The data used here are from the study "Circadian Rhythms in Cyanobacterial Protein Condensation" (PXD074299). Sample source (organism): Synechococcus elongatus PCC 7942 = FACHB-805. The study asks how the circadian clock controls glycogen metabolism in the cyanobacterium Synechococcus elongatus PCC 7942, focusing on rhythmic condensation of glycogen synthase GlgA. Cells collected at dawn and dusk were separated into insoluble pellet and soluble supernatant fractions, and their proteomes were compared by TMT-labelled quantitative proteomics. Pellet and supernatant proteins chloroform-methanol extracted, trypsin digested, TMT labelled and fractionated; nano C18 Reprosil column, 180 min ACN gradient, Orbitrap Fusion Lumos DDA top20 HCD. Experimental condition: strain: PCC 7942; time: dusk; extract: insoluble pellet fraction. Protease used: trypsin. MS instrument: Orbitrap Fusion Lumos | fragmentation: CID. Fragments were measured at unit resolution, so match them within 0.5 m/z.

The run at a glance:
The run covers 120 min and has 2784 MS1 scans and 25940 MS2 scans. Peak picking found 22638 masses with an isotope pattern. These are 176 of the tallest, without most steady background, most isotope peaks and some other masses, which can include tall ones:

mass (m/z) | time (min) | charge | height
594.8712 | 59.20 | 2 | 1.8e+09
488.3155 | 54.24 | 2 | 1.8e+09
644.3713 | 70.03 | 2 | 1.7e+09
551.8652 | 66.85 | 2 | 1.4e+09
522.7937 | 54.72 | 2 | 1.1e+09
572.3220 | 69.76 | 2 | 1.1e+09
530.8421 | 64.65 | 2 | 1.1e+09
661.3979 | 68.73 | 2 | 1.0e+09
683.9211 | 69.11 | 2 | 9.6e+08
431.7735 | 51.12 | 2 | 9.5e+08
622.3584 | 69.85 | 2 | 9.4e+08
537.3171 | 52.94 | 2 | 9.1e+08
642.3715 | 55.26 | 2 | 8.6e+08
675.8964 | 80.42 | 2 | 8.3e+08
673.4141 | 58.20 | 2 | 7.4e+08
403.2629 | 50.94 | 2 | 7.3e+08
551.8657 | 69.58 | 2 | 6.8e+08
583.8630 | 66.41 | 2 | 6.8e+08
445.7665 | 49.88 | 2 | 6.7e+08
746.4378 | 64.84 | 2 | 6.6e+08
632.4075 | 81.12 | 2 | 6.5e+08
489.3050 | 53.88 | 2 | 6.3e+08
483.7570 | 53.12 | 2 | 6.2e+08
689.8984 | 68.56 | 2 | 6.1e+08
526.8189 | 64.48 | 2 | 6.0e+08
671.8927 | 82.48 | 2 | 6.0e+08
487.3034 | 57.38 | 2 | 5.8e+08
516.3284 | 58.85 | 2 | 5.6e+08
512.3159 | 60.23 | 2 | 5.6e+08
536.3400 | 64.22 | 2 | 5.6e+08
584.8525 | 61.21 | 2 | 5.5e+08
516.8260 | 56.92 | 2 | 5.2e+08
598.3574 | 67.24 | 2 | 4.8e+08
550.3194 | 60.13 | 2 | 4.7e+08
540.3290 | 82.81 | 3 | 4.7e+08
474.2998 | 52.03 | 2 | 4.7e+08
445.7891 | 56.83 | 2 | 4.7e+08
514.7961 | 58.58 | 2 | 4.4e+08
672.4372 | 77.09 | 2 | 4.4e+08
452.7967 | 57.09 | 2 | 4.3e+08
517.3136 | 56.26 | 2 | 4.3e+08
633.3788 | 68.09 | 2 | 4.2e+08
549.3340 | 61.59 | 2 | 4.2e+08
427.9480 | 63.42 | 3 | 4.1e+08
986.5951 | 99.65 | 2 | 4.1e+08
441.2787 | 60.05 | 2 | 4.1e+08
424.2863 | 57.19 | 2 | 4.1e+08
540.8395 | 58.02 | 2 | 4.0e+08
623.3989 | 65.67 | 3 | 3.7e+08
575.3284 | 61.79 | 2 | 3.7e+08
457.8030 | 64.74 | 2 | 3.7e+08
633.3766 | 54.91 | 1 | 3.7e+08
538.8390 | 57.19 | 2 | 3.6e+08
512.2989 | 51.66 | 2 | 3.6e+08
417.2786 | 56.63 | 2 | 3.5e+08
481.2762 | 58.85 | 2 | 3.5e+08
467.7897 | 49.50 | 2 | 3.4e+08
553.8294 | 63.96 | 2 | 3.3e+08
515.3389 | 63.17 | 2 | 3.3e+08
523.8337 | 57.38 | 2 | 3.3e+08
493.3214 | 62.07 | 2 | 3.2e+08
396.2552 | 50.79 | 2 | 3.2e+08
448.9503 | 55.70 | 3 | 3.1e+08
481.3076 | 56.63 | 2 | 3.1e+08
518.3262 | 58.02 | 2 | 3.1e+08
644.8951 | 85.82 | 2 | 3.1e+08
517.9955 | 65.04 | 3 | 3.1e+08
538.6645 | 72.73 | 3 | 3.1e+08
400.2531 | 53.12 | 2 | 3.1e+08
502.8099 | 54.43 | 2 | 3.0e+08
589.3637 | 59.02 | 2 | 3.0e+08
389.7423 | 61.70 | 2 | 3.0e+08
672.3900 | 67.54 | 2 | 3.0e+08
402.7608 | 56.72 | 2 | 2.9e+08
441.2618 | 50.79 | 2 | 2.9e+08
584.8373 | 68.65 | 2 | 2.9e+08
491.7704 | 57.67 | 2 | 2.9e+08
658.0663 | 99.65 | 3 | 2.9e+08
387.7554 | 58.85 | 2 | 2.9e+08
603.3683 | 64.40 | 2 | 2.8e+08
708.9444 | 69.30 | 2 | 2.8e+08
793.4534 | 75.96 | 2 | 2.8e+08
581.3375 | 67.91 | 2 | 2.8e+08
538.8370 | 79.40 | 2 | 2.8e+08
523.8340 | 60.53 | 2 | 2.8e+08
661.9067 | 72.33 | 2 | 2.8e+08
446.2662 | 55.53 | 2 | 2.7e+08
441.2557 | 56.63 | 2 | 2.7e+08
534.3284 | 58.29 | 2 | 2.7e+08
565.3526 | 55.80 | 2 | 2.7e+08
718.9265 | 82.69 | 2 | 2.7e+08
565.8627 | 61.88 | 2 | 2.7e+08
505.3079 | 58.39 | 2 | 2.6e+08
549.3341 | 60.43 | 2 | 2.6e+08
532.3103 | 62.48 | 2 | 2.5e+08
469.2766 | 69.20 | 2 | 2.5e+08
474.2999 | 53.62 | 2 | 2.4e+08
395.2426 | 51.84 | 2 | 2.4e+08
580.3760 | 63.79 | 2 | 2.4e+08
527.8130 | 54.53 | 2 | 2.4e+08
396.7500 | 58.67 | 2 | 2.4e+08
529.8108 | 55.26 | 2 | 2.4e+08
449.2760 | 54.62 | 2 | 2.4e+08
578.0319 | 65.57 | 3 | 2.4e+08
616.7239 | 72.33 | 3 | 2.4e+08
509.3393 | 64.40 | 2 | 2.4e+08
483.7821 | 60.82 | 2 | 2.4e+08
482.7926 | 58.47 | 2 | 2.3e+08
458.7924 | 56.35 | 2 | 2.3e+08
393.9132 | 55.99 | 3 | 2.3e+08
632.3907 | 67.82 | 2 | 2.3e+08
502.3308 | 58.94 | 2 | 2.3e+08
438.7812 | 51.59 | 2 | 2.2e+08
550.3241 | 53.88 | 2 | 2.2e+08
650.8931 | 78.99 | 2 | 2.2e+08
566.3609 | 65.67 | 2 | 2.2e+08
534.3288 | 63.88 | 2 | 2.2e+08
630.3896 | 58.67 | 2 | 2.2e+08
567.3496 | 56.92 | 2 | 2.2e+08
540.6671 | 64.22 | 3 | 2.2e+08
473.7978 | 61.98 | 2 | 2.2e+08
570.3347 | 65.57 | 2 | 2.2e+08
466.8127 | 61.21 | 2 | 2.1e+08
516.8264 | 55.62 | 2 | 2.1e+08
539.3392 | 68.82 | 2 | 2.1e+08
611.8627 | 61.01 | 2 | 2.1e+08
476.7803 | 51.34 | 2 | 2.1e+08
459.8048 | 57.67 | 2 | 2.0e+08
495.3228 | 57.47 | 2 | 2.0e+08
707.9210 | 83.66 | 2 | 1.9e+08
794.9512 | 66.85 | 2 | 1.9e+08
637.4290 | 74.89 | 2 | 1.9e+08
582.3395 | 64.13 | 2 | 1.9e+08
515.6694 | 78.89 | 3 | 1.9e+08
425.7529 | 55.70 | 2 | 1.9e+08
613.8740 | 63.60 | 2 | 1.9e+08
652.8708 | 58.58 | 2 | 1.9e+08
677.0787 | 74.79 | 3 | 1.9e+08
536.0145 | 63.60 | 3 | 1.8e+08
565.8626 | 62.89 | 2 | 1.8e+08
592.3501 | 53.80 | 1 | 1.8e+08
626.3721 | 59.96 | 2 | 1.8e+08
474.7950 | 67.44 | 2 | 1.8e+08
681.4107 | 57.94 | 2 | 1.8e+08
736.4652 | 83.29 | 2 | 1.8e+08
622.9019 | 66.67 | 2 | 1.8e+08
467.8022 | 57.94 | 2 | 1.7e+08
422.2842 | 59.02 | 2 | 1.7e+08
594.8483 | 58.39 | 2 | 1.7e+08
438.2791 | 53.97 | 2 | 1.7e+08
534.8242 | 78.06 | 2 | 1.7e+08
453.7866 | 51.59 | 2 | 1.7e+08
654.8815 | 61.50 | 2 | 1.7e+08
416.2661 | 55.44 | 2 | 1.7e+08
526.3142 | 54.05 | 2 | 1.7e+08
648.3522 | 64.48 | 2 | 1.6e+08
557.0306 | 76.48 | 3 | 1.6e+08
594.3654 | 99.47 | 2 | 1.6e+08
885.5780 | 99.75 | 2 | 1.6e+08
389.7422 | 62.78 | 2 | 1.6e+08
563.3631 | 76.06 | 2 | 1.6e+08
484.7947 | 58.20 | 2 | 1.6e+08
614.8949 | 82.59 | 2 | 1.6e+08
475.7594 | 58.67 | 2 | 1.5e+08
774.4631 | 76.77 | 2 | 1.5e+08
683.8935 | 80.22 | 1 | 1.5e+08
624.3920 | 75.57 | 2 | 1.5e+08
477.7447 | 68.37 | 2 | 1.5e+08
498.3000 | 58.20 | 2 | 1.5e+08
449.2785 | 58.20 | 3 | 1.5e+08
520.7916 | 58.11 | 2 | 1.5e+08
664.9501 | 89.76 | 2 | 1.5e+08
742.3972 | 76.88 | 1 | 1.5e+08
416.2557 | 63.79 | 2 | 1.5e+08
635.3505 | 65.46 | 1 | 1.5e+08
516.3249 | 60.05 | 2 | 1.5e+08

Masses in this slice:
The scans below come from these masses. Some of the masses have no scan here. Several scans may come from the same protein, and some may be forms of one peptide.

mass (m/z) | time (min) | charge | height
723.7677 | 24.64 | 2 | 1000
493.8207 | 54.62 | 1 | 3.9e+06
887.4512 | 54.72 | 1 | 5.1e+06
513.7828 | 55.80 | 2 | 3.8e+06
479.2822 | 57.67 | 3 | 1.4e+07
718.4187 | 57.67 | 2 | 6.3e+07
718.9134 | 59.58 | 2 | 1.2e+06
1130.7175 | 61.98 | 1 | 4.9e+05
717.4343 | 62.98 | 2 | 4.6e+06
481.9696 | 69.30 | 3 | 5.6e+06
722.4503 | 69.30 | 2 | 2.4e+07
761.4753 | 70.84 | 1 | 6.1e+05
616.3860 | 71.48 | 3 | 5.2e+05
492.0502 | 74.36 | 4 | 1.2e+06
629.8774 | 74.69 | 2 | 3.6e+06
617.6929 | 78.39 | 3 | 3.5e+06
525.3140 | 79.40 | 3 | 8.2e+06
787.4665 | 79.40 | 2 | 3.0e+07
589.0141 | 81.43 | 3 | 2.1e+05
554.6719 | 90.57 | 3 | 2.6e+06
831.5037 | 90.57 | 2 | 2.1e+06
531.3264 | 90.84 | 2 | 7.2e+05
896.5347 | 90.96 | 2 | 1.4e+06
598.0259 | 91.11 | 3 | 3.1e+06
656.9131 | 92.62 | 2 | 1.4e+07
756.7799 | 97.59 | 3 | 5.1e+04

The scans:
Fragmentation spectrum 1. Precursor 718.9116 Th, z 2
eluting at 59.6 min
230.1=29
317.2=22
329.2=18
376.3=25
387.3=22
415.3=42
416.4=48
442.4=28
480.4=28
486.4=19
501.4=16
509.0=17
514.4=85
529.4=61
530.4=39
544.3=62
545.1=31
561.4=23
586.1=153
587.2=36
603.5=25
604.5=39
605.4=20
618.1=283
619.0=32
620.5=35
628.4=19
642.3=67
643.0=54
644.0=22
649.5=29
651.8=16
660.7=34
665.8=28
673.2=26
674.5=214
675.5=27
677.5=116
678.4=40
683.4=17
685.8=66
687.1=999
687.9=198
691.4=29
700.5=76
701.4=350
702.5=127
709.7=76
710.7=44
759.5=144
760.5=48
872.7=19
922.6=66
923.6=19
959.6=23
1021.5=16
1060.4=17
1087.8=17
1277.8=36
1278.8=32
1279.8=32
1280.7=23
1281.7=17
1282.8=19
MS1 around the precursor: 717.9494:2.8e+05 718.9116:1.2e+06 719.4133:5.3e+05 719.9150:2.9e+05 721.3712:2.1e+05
Explained peaks:
y1 +K[+229.1629]	376.3
y3 +GQ	561.4
y5 +PT	759.5
y6 +Y	922.6
b2 +[+229.1629]-GQ[+0.9840]	416.4
y3-NH3	544.3
y5 isotope	760.5
y6 isotope	923.6
Proposed sequence: [+229.1629]-GQ[+0.9840]VYPTGQK[+229.1629], probability 0.15 / [+229.1629]-GQVYPTGQK[+229.1629] at M+1, probability 0.15

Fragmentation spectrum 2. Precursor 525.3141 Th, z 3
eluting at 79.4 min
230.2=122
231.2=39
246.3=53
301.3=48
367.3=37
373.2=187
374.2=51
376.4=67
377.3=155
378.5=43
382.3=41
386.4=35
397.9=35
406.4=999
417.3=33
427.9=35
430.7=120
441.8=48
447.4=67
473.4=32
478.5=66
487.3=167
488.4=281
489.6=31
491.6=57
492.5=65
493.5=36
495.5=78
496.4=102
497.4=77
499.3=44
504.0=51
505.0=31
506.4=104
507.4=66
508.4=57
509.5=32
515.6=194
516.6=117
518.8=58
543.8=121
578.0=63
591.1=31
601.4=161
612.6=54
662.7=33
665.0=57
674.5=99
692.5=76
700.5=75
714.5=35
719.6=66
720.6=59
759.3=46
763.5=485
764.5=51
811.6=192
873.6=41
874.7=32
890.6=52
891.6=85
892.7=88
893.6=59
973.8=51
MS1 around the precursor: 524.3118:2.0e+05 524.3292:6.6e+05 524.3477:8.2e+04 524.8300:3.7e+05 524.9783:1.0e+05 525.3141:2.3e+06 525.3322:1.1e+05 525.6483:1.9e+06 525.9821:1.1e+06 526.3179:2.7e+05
Explained peaks:
y2 +AR	246.3
y4 +NQ	488.4
y5 +I	601.4
y6 +L	714.5
y7 +P	811.6
y7^2	406.4
y8^2 +A	441.8
b4	692.5
b5 +A	763.5
b6^2 +P	430.7
b7 +L	973.8
b7^2	487.3
b8^2 +I	543.8
b10^2 +NQ	665.0
b11^2 +A	700.5
b4-H2O	674.5
b5 isotope	764.5
Proposed sequence: [+229.1629]-LTFTAPLINQAR, probability 0.99

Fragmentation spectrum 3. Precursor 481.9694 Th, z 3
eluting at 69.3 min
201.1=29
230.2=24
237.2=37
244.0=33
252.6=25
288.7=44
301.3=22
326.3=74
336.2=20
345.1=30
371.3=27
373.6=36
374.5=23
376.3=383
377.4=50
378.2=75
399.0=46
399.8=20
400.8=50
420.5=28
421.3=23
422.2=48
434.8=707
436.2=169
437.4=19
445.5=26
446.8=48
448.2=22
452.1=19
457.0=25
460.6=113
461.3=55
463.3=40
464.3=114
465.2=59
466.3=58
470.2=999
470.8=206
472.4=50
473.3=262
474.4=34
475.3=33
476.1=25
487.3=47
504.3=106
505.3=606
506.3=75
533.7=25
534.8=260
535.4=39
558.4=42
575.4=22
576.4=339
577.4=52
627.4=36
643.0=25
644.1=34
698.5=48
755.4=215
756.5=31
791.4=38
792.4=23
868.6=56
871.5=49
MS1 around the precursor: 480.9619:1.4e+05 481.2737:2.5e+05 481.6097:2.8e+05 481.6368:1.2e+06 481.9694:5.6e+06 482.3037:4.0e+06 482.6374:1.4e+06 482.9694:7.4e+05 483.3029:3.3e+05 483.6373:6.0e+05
Explained peaks:
y1 +K[+229.1629]	376.3
y2 +E	505.3
y3 +A	576.4
b4	627.4
b5 +A	698.5
b6 +G	755.4
b6^2	378.2
b7 +L	868.6
b7^2	434.8
b8^2 +A	470.2
b9^2 +E	534.8
y2-H2O	487.3
y3-H2O	558.4
y7-NH3^2 or y7-H2O^2	436.2
y1 isotope	377.4
y2 isotope	506.3
y3 isotope	577.4
b6 isotope	756.5
Proposed sequence: [+229.1629]-NIVAAGLAEK[+229.1629], probability 0.99

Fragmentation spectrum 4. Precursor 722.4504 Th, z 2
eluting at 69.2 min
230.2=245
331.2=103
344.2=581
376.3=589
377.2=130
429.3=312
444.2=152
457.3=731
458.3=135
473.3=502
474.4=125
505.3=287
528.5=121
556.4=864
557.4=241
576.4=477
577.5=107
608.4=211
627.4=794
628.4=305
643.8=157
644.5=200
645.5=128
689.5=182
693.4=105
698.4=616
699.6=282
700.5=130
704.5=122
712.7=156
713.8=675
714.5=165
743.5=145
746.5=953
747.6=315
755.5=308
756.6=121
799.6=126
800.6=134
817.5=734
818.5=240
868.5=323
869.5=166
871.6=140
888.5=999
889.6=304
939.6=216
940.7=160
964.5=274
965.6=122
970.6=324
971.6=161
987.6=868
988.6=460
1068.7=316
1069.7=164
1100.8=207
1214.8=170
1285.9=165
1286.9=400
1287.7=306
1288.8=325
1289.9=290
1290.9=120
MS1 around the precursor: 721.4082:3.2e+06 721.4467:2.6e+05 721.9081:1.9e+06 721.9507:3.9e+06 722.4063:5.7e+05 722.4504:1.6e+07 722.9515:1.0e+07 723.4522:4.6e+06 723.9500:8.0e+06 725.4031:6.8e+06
Same neutral mass as scan 3, at another charge and at about the same time. Shared peaks include that scan's b4, b5, b6, b7, y1, y2 and y3.
Explained peaks:
y1 +K[+229.1629]	376.3
y2 +E	505.3
y3 +A	576.4
y4 +L	689.5
y5 +G	746.5
y6 +A	817.5
y7 +A	888.5
y8 +V	987.6
y9 +I	1100.8
b1 +[+229.1629]-N	344.2
b2 +I	457.3
b3 +V	556.4
b4 +A	627.4
b5 +A	698.4
b6 +G	755.5
b7 +L	868.5
b8 +A	939.6
b9 +E	1068.7
y7-NH3	871.6
a2	429.3
a3	528.5
precursor-H2O^2	713.8
y1 isotope	377.2
b2 isotope	458.3
b3 isotope	557.4
y3 isotope	577.5
b4 isotope	628.4
b5 isotope	699.6
y5 isotope	747.6
b6 isotope	756.6
y6 isotope	818.5
b7 isotope	869.5
y7 isotope	889.6
b8 isotope	940.7
y8 isotope	988.6
b9 isotope	1069.7
Proposed sequence: [+229.1629]-NIVAAGLAEK[+229.1629], probability 0.99

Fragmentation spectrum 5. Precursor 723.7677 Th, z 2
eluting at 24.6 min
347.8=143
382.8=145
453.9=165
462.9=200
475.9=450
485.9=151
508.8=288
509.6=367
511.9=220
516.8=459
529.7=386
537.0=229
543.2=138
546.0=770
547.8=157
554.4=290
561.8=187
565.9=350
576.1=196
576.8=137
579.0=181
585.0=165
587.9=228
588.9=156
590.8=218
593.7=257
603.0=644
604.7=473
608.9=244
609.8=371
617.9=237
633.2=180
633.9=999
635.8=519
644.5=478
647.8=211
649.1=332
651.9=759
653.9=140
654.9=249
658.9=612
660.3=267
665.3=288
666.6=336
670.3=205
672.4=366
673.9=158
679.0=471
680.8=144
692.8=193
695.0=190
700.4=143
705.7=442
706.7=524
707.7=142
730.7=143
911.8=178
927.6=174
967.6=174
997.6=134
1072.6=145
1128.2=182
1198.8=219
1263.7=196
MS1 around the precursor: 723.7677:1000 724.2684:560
Explained peaks: none
Proposed sequence: none found

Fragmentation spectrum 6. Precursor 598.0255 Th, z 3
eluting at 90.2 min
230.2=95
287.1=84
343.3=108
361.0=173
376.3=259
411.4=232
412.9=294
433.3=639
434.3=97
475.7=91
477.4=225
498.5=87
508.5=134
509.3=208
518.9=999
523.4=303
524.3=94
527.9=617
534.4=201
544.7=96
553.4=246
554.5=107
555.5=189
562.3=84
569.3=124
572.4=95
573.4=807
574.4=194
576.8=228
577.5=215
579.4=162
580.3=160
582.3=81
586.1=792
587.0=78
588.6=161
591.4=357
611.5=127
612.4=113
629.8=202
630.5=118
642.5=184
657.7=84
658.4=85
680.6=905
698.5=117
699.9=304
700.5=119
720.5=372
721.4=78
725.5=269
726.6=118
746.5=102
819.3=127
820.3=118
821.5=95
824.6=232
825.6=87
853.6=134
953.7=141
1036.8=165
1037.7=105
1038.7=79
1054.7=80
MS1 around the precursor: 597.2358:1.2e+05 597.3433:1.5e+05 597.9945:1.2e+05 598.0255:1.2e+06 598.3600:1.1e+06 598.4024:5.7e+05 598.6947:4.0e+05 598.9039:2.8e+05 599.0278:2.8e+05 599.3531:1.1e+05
Explained peaks:
y1 +K[+229.1629]	376.3
y2 +G	433.3
y3 +T	534.4
y4 +G	591.4
b5	725.5
b6 +V	824.6
b6^2	412.9
b7 +E	953.7
b7^2	477.4
b8 +T	1054.7
b8^2	527.9
b10^2 +FG	629.8
b11^2 +T	680.6
y4-H2O	573.4
y5-H2O	720.5
b8-H2O^2	518.9
b12-H2O^2	699.9
y2 isotope	434.3
b5 isotope	726.6
b6 isotope	825.6
Proposed sequence: [+229.1629]-PVSVLVETFGTGK[+229.1629], probability 0.99

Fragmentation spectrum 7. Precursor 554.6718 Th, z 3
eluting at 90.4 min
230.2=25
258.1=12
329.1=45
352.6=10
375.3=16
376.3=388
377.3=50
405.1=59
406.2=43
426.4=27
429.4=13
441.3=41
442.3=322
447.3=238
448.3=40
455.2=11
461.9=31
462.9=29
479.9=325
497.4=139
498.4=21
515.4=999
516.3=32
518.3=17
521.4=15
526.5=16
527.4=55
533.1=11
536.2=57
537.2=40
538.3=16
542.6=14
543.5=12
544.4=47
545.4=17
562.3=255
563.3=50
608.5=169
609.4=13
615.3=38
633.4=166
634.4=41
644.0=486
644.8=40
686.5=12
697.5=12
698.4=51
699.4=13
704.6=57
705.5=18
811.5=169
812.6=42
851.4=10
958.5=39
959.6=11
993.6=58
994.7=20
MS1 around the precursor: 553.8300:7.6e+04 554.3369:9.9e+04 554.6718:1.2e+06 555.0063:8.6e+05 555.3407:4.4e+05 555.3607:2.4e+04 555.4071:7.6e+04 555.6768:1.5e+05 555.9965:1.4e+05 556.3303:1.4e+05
Explained peaks:
y1 +K[+229.1629]	376.3
y2 +A	447.3
y3 +D	562.3
y4 +A	633.4
y5 +A	704.6
y6^2 +F	426.4
b5	698.4
b6 +L	811.5
b7 +F	958.5
b7^2	479.9
b8^2 +A	515.4
b10^2 +AD	608.5
b11^2 +A	644.0
y3-H2O	544.4
y4-H2O	615.3
y1 isotope	377.3
y2 isotope	448.3
y3-H2O isotope	545.4
y3 isotope	563.3
y4 isotope	634.4
b5 isotope	699.4
y5 isotope	705.5
b6 isotope	812.6
b7 isotope	959.6
Proposed sequence: [+229.1629]-INLGALFAADAK[+229.1629], probability 0.99

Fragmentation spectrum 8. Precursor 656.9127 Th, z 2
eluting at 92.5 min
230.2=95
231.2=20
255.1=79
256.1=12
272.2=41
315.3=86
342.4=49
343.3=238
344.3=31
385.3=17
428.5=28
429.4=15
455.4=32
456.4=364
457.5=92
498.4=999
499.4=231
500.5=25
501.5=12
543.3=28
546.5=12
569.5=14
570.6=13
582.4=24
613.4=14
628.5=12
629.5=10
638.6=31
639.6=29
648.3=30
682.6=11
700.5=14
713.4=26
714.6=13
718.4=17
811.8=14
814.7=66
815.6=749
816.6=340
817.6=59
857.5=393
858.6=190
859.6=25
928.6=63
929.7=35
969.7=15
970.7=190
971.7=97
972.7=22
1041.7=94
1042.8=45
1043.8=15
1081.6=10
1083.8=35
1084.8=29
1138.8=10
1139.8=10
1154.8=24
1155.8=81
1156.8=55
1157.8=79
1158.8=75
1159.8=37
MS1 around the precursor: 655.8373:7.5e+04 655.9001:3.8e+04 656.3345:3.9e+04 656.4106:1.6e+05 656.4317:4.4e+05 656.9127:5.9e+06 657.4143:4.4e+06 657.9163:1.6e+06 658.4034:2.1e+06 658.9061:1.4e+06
Explained peaks:
y2 +PR	272.2
y3 +I	385.3
y4 +I	498.4
y7 +PFD	857.5
y8 +I	970.7
b1 +[+229.1629]-I	343.3
b2 +I	456.4
b4 +PF	700.5
b5 +D	815.6
b6 +I	928.6
b7 +I	1041.7
y2-NH3	255.1
b4-H2O	682.6
a1	315.3
a2	428.5
b2 isotope	457.5
y4 isotope	499.4
b5 isotope	816.6
y7 isotope	858.6
b6 isotope	929.7
y8 isotope	971.7
b7 isotope	1042.8
Proposed sequence: [+229.1629]-IIPFDIIPR, probability 0.99

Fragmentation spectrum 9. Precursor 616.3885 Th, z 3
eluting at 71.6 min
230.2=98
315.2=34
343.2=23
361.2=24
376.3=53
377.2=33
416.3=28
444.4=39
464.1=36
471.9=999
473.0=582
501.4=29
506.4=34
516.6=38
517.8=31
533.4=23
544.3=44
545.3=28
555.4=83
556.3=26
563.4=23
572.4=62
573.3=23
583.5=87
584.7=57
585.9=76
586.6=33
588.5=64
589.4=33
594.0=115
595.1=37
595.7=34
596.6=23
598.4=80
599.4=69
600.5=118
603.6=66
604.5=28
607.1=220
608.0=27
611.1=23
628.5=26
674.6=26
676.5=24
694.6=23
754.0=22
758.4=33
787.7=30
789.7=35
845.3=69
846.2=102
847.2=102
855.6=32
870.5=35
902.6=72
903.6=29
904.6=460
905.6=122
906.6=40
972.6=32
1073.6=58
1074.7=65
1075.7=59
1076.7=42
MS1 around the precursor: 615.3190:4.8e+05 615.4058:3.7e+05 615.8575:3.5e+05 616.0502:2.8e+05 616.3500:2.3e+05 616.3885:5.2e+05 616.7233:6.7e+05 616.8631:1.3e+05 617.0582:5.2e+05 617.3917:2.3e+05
Explained peaks: none
Proposed sequence: unidentified

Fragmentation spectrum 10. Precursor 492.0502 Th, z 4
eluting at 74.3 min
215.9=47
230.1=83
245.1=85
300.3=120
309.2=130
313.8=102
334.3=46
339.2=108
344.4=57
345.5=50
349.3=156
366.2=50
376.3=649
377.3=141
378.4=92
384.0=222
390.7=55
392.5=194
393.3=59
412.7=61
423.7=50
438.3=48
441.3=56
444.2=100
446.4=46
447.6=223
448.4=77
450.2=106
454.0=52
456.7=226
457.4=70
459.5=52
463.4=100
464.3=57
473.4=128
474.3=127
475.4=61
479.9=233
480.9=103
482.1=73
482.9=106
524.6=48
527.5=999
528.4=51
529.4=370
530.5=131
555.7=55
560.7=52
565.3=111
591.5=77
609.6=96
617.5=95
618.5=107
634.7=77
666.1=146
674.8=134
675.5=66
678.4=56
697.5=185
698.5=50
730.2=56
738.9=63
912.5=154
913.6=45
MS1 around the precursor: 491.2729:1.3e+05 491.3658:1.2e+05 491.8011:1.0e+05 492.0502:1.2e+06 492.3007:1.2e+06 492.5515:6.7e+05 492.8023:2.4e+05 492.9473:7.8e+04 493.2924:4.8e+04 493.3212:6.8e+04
Explained peaks:
y1 +K[+229.1629]	376.3
y3 +QL	617.5
y7^2	527.5
y8^2 +Q	591.5
b3 +[+229.1629]-ISV	529.4
b5 +PA	697.5
b7 +SQ	912.5
b7^2	456.7
b10^2 +PEP	618.5
b11^2 +L	674.8
b10-H2O^2	609.6
b11-H2O^2	666.1
y1 isotope	377.3
b3 isotope	530.5
b5 isotope	698.5
b7 isotope	913.6
Proposed sequence: [+229.1629]-ISVPASQPEPLQLK[+229.1629], probability 0.99

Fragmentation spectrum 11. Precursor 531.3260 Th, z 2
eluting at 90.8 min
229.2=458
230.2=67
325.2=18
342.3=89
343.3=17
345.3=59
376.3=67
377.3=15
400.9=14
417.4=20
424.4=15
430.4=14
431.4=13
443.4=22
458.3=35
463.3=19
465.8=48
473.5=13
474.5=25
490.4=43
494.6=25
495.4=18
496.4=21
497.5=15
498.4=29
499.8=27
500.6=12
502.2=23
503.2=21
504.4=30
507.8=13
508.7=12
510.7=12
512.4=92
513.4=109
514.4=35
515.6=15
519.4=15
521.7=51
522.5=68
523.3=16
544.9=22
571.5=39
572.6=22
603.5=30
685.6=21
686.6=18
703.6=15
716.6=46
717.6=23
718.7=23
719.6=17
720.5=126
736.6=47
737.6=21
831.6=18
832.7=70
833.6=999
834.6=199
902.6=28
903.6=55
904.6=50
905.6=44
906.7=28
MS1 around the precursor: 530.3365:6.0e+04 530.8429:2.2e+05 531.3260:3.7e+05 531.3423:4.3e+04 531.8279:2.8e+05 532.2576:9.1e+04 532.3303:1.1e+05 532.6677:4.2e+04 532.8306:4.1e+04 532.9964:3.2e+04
Explained peaks:
b2 +[+229.1629]-M[+15.9949]L	490.4
Proposed sequence: [+229.1629]-M[+15.9949]LAARVR, probability 0.30 / [+229.1629]-M[+15.9949]LARGLR, probability 0.30

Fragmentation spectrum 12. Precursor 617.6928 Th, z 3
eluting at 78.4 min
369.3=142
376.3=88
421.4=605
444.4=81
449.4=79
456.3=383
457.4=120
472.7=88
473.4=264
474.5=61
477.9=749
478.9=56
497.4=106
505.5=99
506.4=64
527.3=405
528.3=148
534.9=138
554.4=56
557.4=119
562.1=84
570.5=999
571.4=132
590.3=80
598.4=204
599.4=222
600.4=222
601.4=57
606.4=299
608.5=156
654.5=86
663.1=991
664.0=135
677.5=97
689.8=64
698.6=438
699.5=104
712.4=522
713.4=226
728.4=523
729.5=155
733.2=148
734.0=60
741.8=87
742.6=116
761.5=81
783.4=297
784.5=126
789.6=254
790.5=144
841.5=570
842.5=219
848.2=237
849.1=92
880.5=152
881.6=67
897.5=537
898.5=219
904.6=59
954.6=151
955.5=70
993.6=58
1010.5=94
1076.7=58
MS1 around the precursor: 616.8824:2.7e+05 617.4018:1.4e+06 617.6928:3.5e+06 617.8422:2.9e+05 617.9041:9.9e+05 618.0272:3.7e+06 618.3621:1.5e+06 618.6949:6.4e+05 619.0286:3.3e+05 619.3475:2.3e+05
Explained peaks:
y1 +K[+229.1629]	376.3
y4 +FLM[+15.9949]	783.4
y5 +N	897.5
y5^2	449.4
b6	954.6
b6^2	477.9
b7^2 +N	534.9
b8^2 +F	608.5
y4 isotope	784.5
y5 isotope	898.5
b6 isotope	955.5
Proposed sequence: [+229.1629]-RQQLAQNFLM[+15.9949]K[+229.1629], probability 0.85

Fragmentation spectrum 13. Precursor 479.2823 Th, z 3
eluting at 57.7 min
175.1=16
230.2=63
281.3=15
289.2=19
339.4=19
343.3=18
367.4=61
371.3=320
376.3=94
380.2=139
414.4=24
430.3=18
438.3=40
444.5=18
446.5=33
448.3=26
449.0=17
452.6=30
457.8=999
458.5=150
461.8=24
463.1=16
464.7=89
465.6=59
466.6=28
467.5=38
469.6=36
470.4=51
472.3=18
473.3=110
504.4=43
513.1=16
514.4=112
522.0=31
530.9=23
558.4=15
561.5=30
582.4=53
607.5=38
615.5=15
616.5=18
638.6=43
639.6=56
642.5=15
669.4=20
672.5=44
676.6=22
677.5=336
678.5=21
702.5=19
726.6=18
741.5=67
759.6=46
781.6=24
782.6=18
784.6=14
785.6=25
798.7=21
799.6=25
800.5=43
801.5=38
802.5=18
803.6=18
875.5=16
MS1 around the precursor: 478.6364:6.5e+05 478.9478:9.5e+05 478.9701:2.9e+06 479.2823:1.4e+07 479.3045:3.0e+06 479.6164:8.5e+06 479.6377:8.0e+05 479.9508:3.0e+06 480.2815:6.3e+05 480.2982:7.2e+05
Explained peaks:
y1 +K[+229.1629]	376.3
y2 +Q	504.4
y3 +G	561.5
y5 +PT	759.6
y5^2	380.2
y6^2 +Y	461.8
b3 +[+229.1629]-GQV	514.4
b4 +Y	677.5
b6 +PT	875.5
b6^2	438.3
b8^2 +GQ	530.9
y5-H2O^2	371.3
b7-H2O^2	457.8
precursor-H2O^3	473.3
b4 isotope	678.5
Proposed sequence: [+229.1629]-GQVYPTGQK[+229.1629], probability 0.99

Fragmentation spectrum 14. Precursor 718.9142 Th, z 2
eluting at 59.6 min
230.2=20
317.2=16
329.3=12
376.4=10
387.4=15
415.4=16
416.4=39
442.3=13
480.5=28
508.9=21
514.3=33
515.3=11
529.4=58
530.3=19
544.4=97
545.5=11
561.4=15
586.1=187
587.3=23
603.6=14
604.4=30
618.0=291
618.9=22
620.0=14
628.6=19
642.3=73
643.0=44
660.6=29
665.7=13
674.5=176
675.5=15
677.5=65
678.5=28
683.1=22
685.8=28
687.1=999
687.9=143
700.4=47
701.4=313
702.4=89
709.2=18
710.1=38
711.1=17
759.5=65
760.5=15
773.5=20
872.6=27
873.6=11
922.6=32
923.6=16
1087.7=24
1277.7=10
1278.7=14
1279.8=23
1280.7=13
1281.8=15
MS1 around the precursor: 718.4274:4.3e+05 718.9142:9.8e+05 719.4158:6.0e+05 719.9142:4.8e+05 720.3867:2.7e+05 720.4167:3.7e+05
Explained peaks: none
Proposed sequence: unknown

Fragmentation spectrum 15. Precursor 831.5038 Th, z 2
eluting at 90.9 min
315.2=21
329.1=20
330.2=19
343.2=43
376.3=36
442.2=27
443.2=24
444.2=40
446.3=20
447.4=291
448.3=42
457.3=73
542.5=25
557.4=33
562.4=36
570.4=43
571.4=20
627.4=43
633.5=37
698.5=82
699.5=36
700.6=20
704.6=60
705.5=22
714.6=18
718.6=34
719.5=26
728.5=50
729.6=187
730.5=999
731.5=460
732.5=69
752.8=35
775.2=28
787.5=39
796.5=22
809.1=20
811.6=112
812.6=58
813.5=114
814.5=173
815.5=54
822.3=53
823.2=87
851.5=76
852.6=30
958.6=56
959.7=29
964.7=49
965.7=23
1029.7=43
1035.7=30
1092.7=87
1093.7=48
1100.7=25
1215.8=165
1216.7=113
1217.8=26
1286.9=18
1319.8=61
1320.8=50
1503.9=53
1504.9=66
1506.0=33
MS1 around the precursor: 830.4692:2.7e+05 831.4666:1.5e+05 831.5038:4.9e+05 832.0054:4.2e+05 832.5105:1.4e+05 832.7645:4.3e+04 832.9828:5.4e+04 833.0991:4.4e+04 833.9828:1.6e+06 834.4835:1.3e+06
The same neutral mass as scan 7, in a different charge state and at about the same time. The peaks in common include scan 7's b5, b6, b7, y1, y2, y3, y4 and y5.
Explained peaks:
y1 +K[+229.1629]	376.3
y2 +A	447.4
y3 +D	562.4
y4 +A	633.5
y5 +A	704.6
y6 +F	851.5
y7 +L	964.7
y8 +A	1035.7
y9 +G	1092.7
y11 +NL	1319.8
b1 +[+229.1629]-I	343.2
b2 +N	457.3
b3 +L	570.4
b4 +G	627.4
b5 +A	698.5
b6 +L	811.6
b7 +F	958.6
b8 +A	1029.7
b9 +A	1100.7
b10 +D	1215.8
b11 +A	1286.9
a3	542.5
y2 isotope	448.3
b3 isotope	571.4
b5 isotope	699.5
y5 isotope	705.5
b6 isotope	812.6
y6 isotope	852.6
b7 isotope	959.7
y7 isotope	965.7
y9 isotope	1093.7
b10 isotope	1216.7
y11 isotope	1320.8
Proposed sequence: [+229.1629]-INLGALFAADAK[+229.1629], probability 0.99

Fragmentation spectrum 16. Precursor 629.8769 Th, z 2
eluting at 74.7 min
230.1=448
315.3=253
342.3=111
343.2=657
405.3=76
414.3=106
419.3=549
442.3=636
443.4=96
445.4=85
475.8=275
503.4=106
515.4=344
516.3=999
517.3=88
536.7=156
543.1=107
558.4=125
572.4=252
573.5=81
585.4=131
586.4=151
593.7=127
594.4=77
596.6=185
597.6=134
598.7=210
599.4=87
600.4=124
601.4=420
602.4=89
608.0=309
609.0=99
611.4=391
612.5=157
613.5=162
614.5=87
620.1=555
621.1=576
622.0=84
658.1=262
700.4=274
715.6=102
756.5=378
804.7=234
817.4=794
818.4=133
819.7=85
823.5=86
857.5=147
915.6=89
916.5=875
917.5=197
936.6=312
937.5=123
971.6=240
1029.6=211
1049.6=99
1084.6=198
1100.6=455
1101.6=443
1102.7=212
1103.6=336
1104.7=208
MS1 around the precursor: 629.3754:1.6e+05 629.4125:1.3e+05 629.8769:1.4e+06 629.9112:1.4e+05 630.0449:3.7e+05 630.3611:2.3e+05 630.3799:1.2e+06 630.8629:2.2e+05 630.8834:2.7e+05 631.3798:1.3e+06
Explained peaks:
y4	503.4
y6 +WQ	817.4
y7 +V	916.5
b1 +[+229.1629]-L	343.2
b2 +V	442.3
b4 +WQ	756.5
b5 +T	857.5
b6 +N	971.6
b7 +L	1084.6
a1	315.3
a2	414.3
a3	600.4
precursor-H2O^2	621.1
b2 isotope	443.4
y6 isotope	818.4
y7 isotope	917.5
Proposed sequence: [+229.1629]-LVWQTNLR, probability 0.98

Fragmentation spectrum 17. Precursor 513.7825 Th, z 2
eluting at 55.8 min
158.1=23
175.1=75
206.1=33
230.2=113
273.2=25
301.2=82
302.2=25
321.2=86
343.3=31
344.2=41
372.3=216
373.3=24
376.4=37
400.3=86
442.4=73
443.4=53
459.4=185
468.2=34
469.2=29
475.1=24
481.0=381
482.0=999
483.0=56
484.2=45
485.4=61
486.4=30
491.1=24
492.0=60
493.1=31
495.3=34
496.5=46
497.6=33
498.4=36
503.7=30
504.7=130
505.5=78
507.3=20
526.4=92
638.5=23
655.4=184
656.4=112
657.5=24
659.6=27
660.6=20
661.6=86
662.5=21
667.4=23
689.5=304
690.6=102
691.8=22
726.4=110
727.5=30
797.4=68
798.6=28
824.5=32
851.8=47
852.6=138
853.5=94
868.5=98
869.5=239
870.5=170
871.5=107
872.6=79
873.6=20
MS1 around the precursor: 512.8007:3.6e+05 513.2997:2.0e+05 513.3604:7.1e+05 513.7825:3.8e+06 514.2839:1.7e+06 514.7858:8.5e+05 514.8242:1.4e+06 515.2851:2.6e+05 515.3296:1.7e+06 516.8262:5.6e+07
Explained peaks:
y5	655.4
y6 +A	726.4
b1 +[+229.1629]-A	301.2
b2 +A	372.3
b4 +PG	526.4
b5 +Y	689.5
b6 +Y	852.6
y1-NH3	158.1
y2-NH3	321.2
a1	273.2
a2	344.2
a4	498.4
a6	824.5
precursor-H2O^2	504.7
b2 isotope	373.3
b5 isotope	690.6
y6 isotope	727.5
b6 isotope	853.5
Proposed sequence: [+229.1629]-AAPGYYR, probability 0.99

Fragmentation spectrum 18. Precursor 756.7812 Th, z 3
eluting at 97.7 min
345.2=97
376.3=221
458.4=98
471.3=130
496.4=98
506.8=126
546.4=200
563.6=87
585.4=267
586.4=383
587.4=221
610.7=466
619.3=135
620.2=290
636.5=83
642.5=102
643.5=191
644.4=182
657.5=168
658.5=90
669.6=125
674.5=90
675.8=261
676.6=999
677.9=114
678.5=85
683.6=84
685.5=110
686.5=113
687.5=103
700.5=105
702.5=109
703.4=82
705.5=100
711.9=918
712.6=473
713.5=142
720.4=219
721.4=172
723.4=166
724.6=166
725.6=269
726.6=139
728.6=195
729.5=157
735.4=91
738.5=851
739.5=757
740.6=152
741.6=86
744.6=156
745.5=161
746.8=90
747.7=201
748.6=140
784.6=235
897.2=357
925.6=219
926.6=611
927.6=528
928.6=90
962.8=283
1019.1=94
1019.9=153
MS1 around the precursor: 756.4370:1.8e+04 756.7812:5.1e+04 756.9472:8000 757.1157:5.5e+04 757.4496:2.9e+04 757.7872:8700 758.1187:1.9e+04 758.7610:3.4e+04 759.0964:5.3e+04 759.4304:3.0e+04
Explained peaks:
y3 +LGR	345.2
y4 +I	458.4
b5	700.5
b12^2	677.9
b14^2 +NV	784.6
b18^2	962.8
b19^2 +L	1019.1
b10^2 or y11-H2O^2	563.6
Proposed sequence: [+229.1629]-GATQIVAAALQTNVATAILGR, probability 0.90

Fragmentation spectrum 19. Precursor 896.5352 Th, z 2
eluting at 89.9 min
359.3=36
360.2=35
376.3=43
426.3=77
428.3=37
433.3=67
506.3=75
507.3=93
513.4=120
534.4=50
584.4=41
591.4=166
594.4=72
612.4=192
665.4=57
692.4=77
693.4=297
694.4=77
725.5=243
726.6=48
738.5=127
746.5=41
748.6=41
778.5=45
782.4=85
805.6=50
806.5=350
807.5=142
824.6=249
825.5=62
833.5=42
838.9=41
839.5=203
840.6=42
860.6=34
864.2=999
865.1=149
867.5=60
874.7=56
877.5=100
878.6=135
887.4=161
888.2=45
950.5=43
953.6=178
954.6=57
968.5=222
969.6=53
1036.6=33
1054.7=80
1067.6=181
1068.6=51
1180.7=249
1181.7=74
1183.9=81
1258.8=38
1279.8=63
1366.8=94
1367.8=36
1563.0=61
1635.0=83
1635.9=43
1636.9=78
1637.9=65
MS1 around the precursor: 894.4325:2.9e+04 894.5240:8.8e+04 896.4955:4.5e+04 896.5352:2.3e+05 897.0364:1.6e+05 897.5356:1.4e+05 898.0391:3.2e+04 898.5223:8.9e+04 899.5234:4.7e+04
Same neutral mass as scan 6, in a different charge state and at about the same time. Shared peaks include scan 6's b5, b6, b7, b8, y1, y2 and y4.
Explained peaks:
y1 +K[+229.1629]	376.3
y2 +G	433.3
y4 +GT	591.4
y5 +F	738.5
y6 +T	839.5
y7 +E	968.5
y8 +V	1067.6
y9 +L	1180.7
y10 +V	1279.8
y11 +S	1366.8
b2 +[+229.1629]-PV	426.3
b3 +S	513.4
b4 +V	612.4
b5 +L	725.5
b6 +V	824.6
b7 +E	953.6
b8 +T	1054.7
b10 +FG	1258.8
y1-NH3	359.3
y7-H2O	950.5
b4-H2O	594.4
b6-H2O	806.5
b8-H2O	1036.6
a4	584.4
precursor-H2O^2	887.4
b5 isotope	726.6
b6-H2O isotope	807.5
b6 isotope	825.5
y6 isotope	840.6
b7 isotope	954.6
y7 isotope	969.6
y8 isotope	1068.6
y9 isotope	1181.7
y11 isotope	1367.8
Proposed sequence: [+229.1629]-PVSVLVETFGTGK[+229.1629], probability 0.99

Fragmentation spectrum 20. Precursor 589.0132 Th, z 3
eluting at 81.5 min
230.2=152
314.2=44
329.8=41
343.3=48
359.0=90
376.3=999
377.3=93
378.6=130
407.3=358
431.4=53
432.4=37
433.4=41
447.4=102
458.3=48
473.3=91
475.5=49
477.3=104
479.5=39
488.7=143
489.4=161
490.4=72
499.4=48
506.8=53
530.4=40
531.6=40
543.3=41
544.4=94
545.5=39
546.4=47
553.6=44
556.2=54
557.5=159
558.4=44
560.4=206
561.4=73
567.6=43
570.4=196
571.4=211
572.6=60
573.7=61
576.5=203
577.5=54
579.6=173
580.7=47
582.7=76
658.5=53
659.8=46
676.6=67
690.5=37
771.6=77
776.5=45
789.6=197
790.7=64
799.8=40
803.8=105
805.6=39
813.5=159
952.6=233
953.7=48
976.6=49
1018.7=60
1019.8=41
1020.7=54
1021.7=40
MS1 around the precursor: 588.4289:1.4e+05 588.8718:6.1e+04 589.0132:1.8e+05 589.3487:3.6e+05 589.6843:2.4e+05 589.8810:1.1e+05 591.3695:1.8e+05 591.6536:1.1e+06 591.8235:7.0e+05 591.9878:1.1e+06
Explained peaks:
y1 +K[+229.1629]	376.3
y2 +V	475.5
y5^2 +WAE	431.4
b1 +[+229.1629]-E	359.0
y1 isotope	377.3
Proposed sequence: [+229.1629]-EFLQRWAEVK[+229.1629] at M+1, probability 0.45 / [+42.0106]-M[+15.9949]NQK[+229.1629]LSRFPK[+229.1629], probability 0.05

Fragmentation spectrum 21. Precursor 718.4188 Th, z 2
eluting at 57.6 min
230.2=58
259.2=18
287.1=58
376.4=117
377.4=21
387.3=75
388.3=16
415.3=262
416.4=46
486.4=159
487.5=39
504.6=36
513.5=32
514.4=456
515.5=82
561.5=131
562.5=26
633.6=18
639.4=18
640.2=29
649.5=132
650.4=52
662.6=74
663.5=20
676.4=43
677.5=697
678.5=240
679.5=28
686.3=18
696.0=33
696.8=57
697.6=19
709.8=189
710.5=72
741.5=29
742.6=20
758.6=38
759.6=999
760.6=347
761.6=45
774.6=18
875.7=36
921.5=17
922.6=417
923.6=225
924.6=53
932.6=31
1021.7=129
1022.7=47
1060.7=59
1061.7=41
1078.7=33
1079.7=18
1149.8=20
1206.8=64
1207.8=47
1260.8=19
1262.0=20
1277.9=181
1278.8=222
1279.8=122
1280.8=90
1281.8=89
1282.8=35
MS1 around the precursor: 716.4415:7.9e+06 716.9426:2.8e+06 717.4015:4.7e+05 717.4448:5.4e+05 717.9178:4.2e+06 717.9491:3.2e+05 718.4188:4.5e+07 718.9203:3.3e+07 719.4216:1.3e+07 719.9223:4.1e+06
Same neutral mass as scan 13, at another charge and at about the same time. Shared peaks include scan 13's b3, b4, b6, y1, y2, y3 and y5.
Explained peaks:
y1 +K[+229.1629]	376.4
y2 +Q	504.6
y3 +G	561.5
y4 +T	662.6
y5 +P	759.6
y6 +Y	922.6
y7 +V	1021.7
y8 +Q	1149.8
b2 +[+229.1629]-GQ	415.3
b3 +V	514.4
b4 +Y	677.5
b5 +P	774.6
b6 +T	875.7
b7 +G	932.6
b8 +Q	1060.7
y5-H2O	741.5
a1	259.2
a2	387.3
a4	649.5
a3 or y2-H2O	486.4
precursor-H2O^2	709.8
y1 isotope	377.4
b2 isotope	416.4
b3 isotope	515.5
y3 isotope	562.5
y4 isotope	663.5
b4 isotope	678.5
y5 isotope	760.6
y6 isotope	923.6
y7 isotope	1022.7
b8 isotope	1061.7
Proposed sequence: [+229.1629]-GQVYPTGQK[+229.1629], probability 0.99

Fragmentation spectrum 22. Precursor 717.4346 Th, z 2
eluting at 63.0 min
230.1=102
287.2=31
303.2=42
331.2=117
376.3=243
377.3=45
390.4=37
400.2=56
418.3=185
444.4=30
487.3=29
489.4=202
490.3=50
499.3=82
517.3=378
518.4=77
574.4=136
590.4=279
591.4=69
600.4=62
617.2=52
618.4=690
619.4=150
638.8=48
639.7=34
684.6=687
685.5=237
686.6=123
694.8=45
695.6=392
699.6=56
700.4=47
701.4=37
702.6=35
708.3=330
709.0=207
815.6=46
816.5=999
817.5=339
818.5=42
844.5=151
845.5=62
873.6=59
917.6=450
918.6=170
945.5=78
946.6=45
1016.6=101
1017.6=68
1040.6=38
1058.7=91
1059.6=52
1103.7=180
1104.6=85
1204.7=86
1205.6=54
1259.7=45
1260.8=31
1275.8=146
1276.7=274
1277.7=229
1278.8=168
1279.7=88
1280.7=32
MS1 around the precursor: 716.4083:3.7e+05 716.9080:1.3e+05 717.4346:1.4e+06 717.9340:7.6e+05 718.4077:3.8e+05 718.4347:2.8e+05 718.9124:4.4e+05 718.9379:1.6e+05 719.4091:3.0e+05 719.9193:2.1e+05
Explained peaks:
y1 +K[+229.1629]	376.3
y3 +TL	590.4
y5 +PE	816.5
y6 +T	917.6
y7 +V	1016.6
y8 +S	1103.7
b1 +[+229.1629]-T	331.2
b2 +S	418.3
b3 +V	517.3
b4 +T	618.4
b6 +PE	844.5
b7 +T	945.5
b8 +L	1058.7
b2-H2O	400.2
b3-H2O	499.3
b4-H2O	600.4
b8-H2O	1040.6
a1	303.2
a2	390.4
y2 or a3	489.4
precursor-H2O^2	708.3
y1 isotope	377.3
b3 isotope	518.4
y3 isotope	591.4
b4 isotope	619.4
y5 isotope	817.5
b6 isotope	845.5
y6 isotope	918.6
b7 isotope	946.6
y7 isotope	1017.6
b8 isotope	1059.6
y8 isotope	1104.6
Proposed sequence: [+229.1629]-TSVTPETLK[+229.1629], probability 0.99

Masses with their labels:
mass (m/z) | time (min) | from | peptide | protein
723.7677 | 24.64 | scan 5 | unlabelled | -
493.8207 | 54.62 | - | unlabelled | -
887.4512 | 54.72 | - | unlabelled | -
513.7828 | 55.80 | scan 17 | [+229.1629]-AAPGYYR | Alpha-1,4 glucan phosphorylase (Q31RP3)
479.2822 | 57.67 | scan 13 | [+229.1629]-GQVYPTGQK[+229.1629] | petA
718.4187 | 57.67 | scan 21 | [+229.1629]-GQVYPTGQK[+229.1629] | petA
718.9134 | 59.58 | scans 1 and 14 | [+229.1629]-GQ[+0.9840]VYPTGQK[+229.1629] (only a guess) | petA, if the peptide is right
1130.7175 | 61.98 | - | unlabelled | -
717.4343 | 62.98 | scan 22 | [+229.1629]-TSVTPETLK[+229.1629] | Alpha-1,4 glucan phosphorylase (Q31RP3)
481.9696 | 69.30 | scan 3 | [+229.1629]-NIVAAGLAEK[+229.1629] | metK
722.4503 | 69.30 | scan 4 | [+229.1629]-NIVAAGLAEK[+229.1629] | metK
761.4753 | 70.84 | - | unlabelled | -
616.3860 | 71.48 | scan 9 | unlabelled | -
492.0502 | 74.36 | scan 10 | [+229.1629]-ISVPASQPEPLQLK[+229.1629] | Biotin carboxylase (Q31N88)
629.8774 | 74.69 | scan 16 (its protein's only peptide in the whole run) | [+229.1629]-LVWQTNLR | Uncharacterized protein (Q31LZ9) (rests on one peptide)
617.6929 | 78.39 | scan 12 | [+229.1629]-RQQLAQNFLM[+15.9949]K[+229.1629] | Circularly permuted ATP-grasp type 2 domain-containing protein (Q31PF7)
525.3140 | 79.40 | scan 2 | [+229.1629]-LTFTAPLINQAR | pgl
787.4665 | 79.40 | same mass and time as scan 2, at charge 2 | [+229.1629]-LTFTAPLINQAR | pgl
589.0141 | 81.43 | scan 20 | [+229.1629]-EFLQRWAEVK[+229.1629] at M+1 (only a guess) | -
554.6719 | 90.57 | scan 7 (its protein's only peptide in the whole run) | [+229.1629]-INLGALFAADAK[+229.1629] | DUF1400 domain-containing protein (Q31Q04) (rests on one peptide)
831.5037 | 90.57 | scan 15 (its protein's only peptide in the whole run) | [+229.1629]-INLGALFAADAK[+229.1629] | DUF1400 domain-containing protein (Q31Q04) (rests on one peptide)
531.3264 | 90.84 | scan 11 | [+229.1629]-M[+15.9949]LAARVR (only a guess) | -
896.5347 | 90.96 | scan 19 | [+229.1629]-PVSVLVETFGTGK[+229.1629] | metK
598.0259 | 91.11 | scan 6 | [+229.1629]-PVSVLVETFGTGK[+229.1629] | metK
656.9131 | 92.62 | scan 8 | [+229.1629]-IIPFDIIPR | Circularly permuted ATP-grasp type 2 domain-containing protein (Q31PF7)
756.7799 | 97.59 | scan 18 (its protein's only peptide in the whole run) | [+229.1629]-GATQIVAAALQTNVATAILGR | Small GTP-binding protein domain (Q31MI0) (rests on one peptide)

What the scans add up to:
- Scans 3, 4, 6 and 19: 2 peptides of S-adenosylmethionine synthase (metK, Q31KC6). These scans cover residues 306-315 and 329-341 of its 417 residues.
- Scans 8 and 12: 2 peptides of Circularly permuted ATP-grasp type 2 domain-containing protein (Synpcc7942_1032, Q31PF7). These scans cover residues 44-54 and 71-79 of its 488 residues.
- Scans 17 and 22: 2 peptides of Alpha-1,4 glucan phosphorylase (Synpcc7942_0244, Q31RP3). These scans cover residues 29-37 and 615-621 of its 844 residues.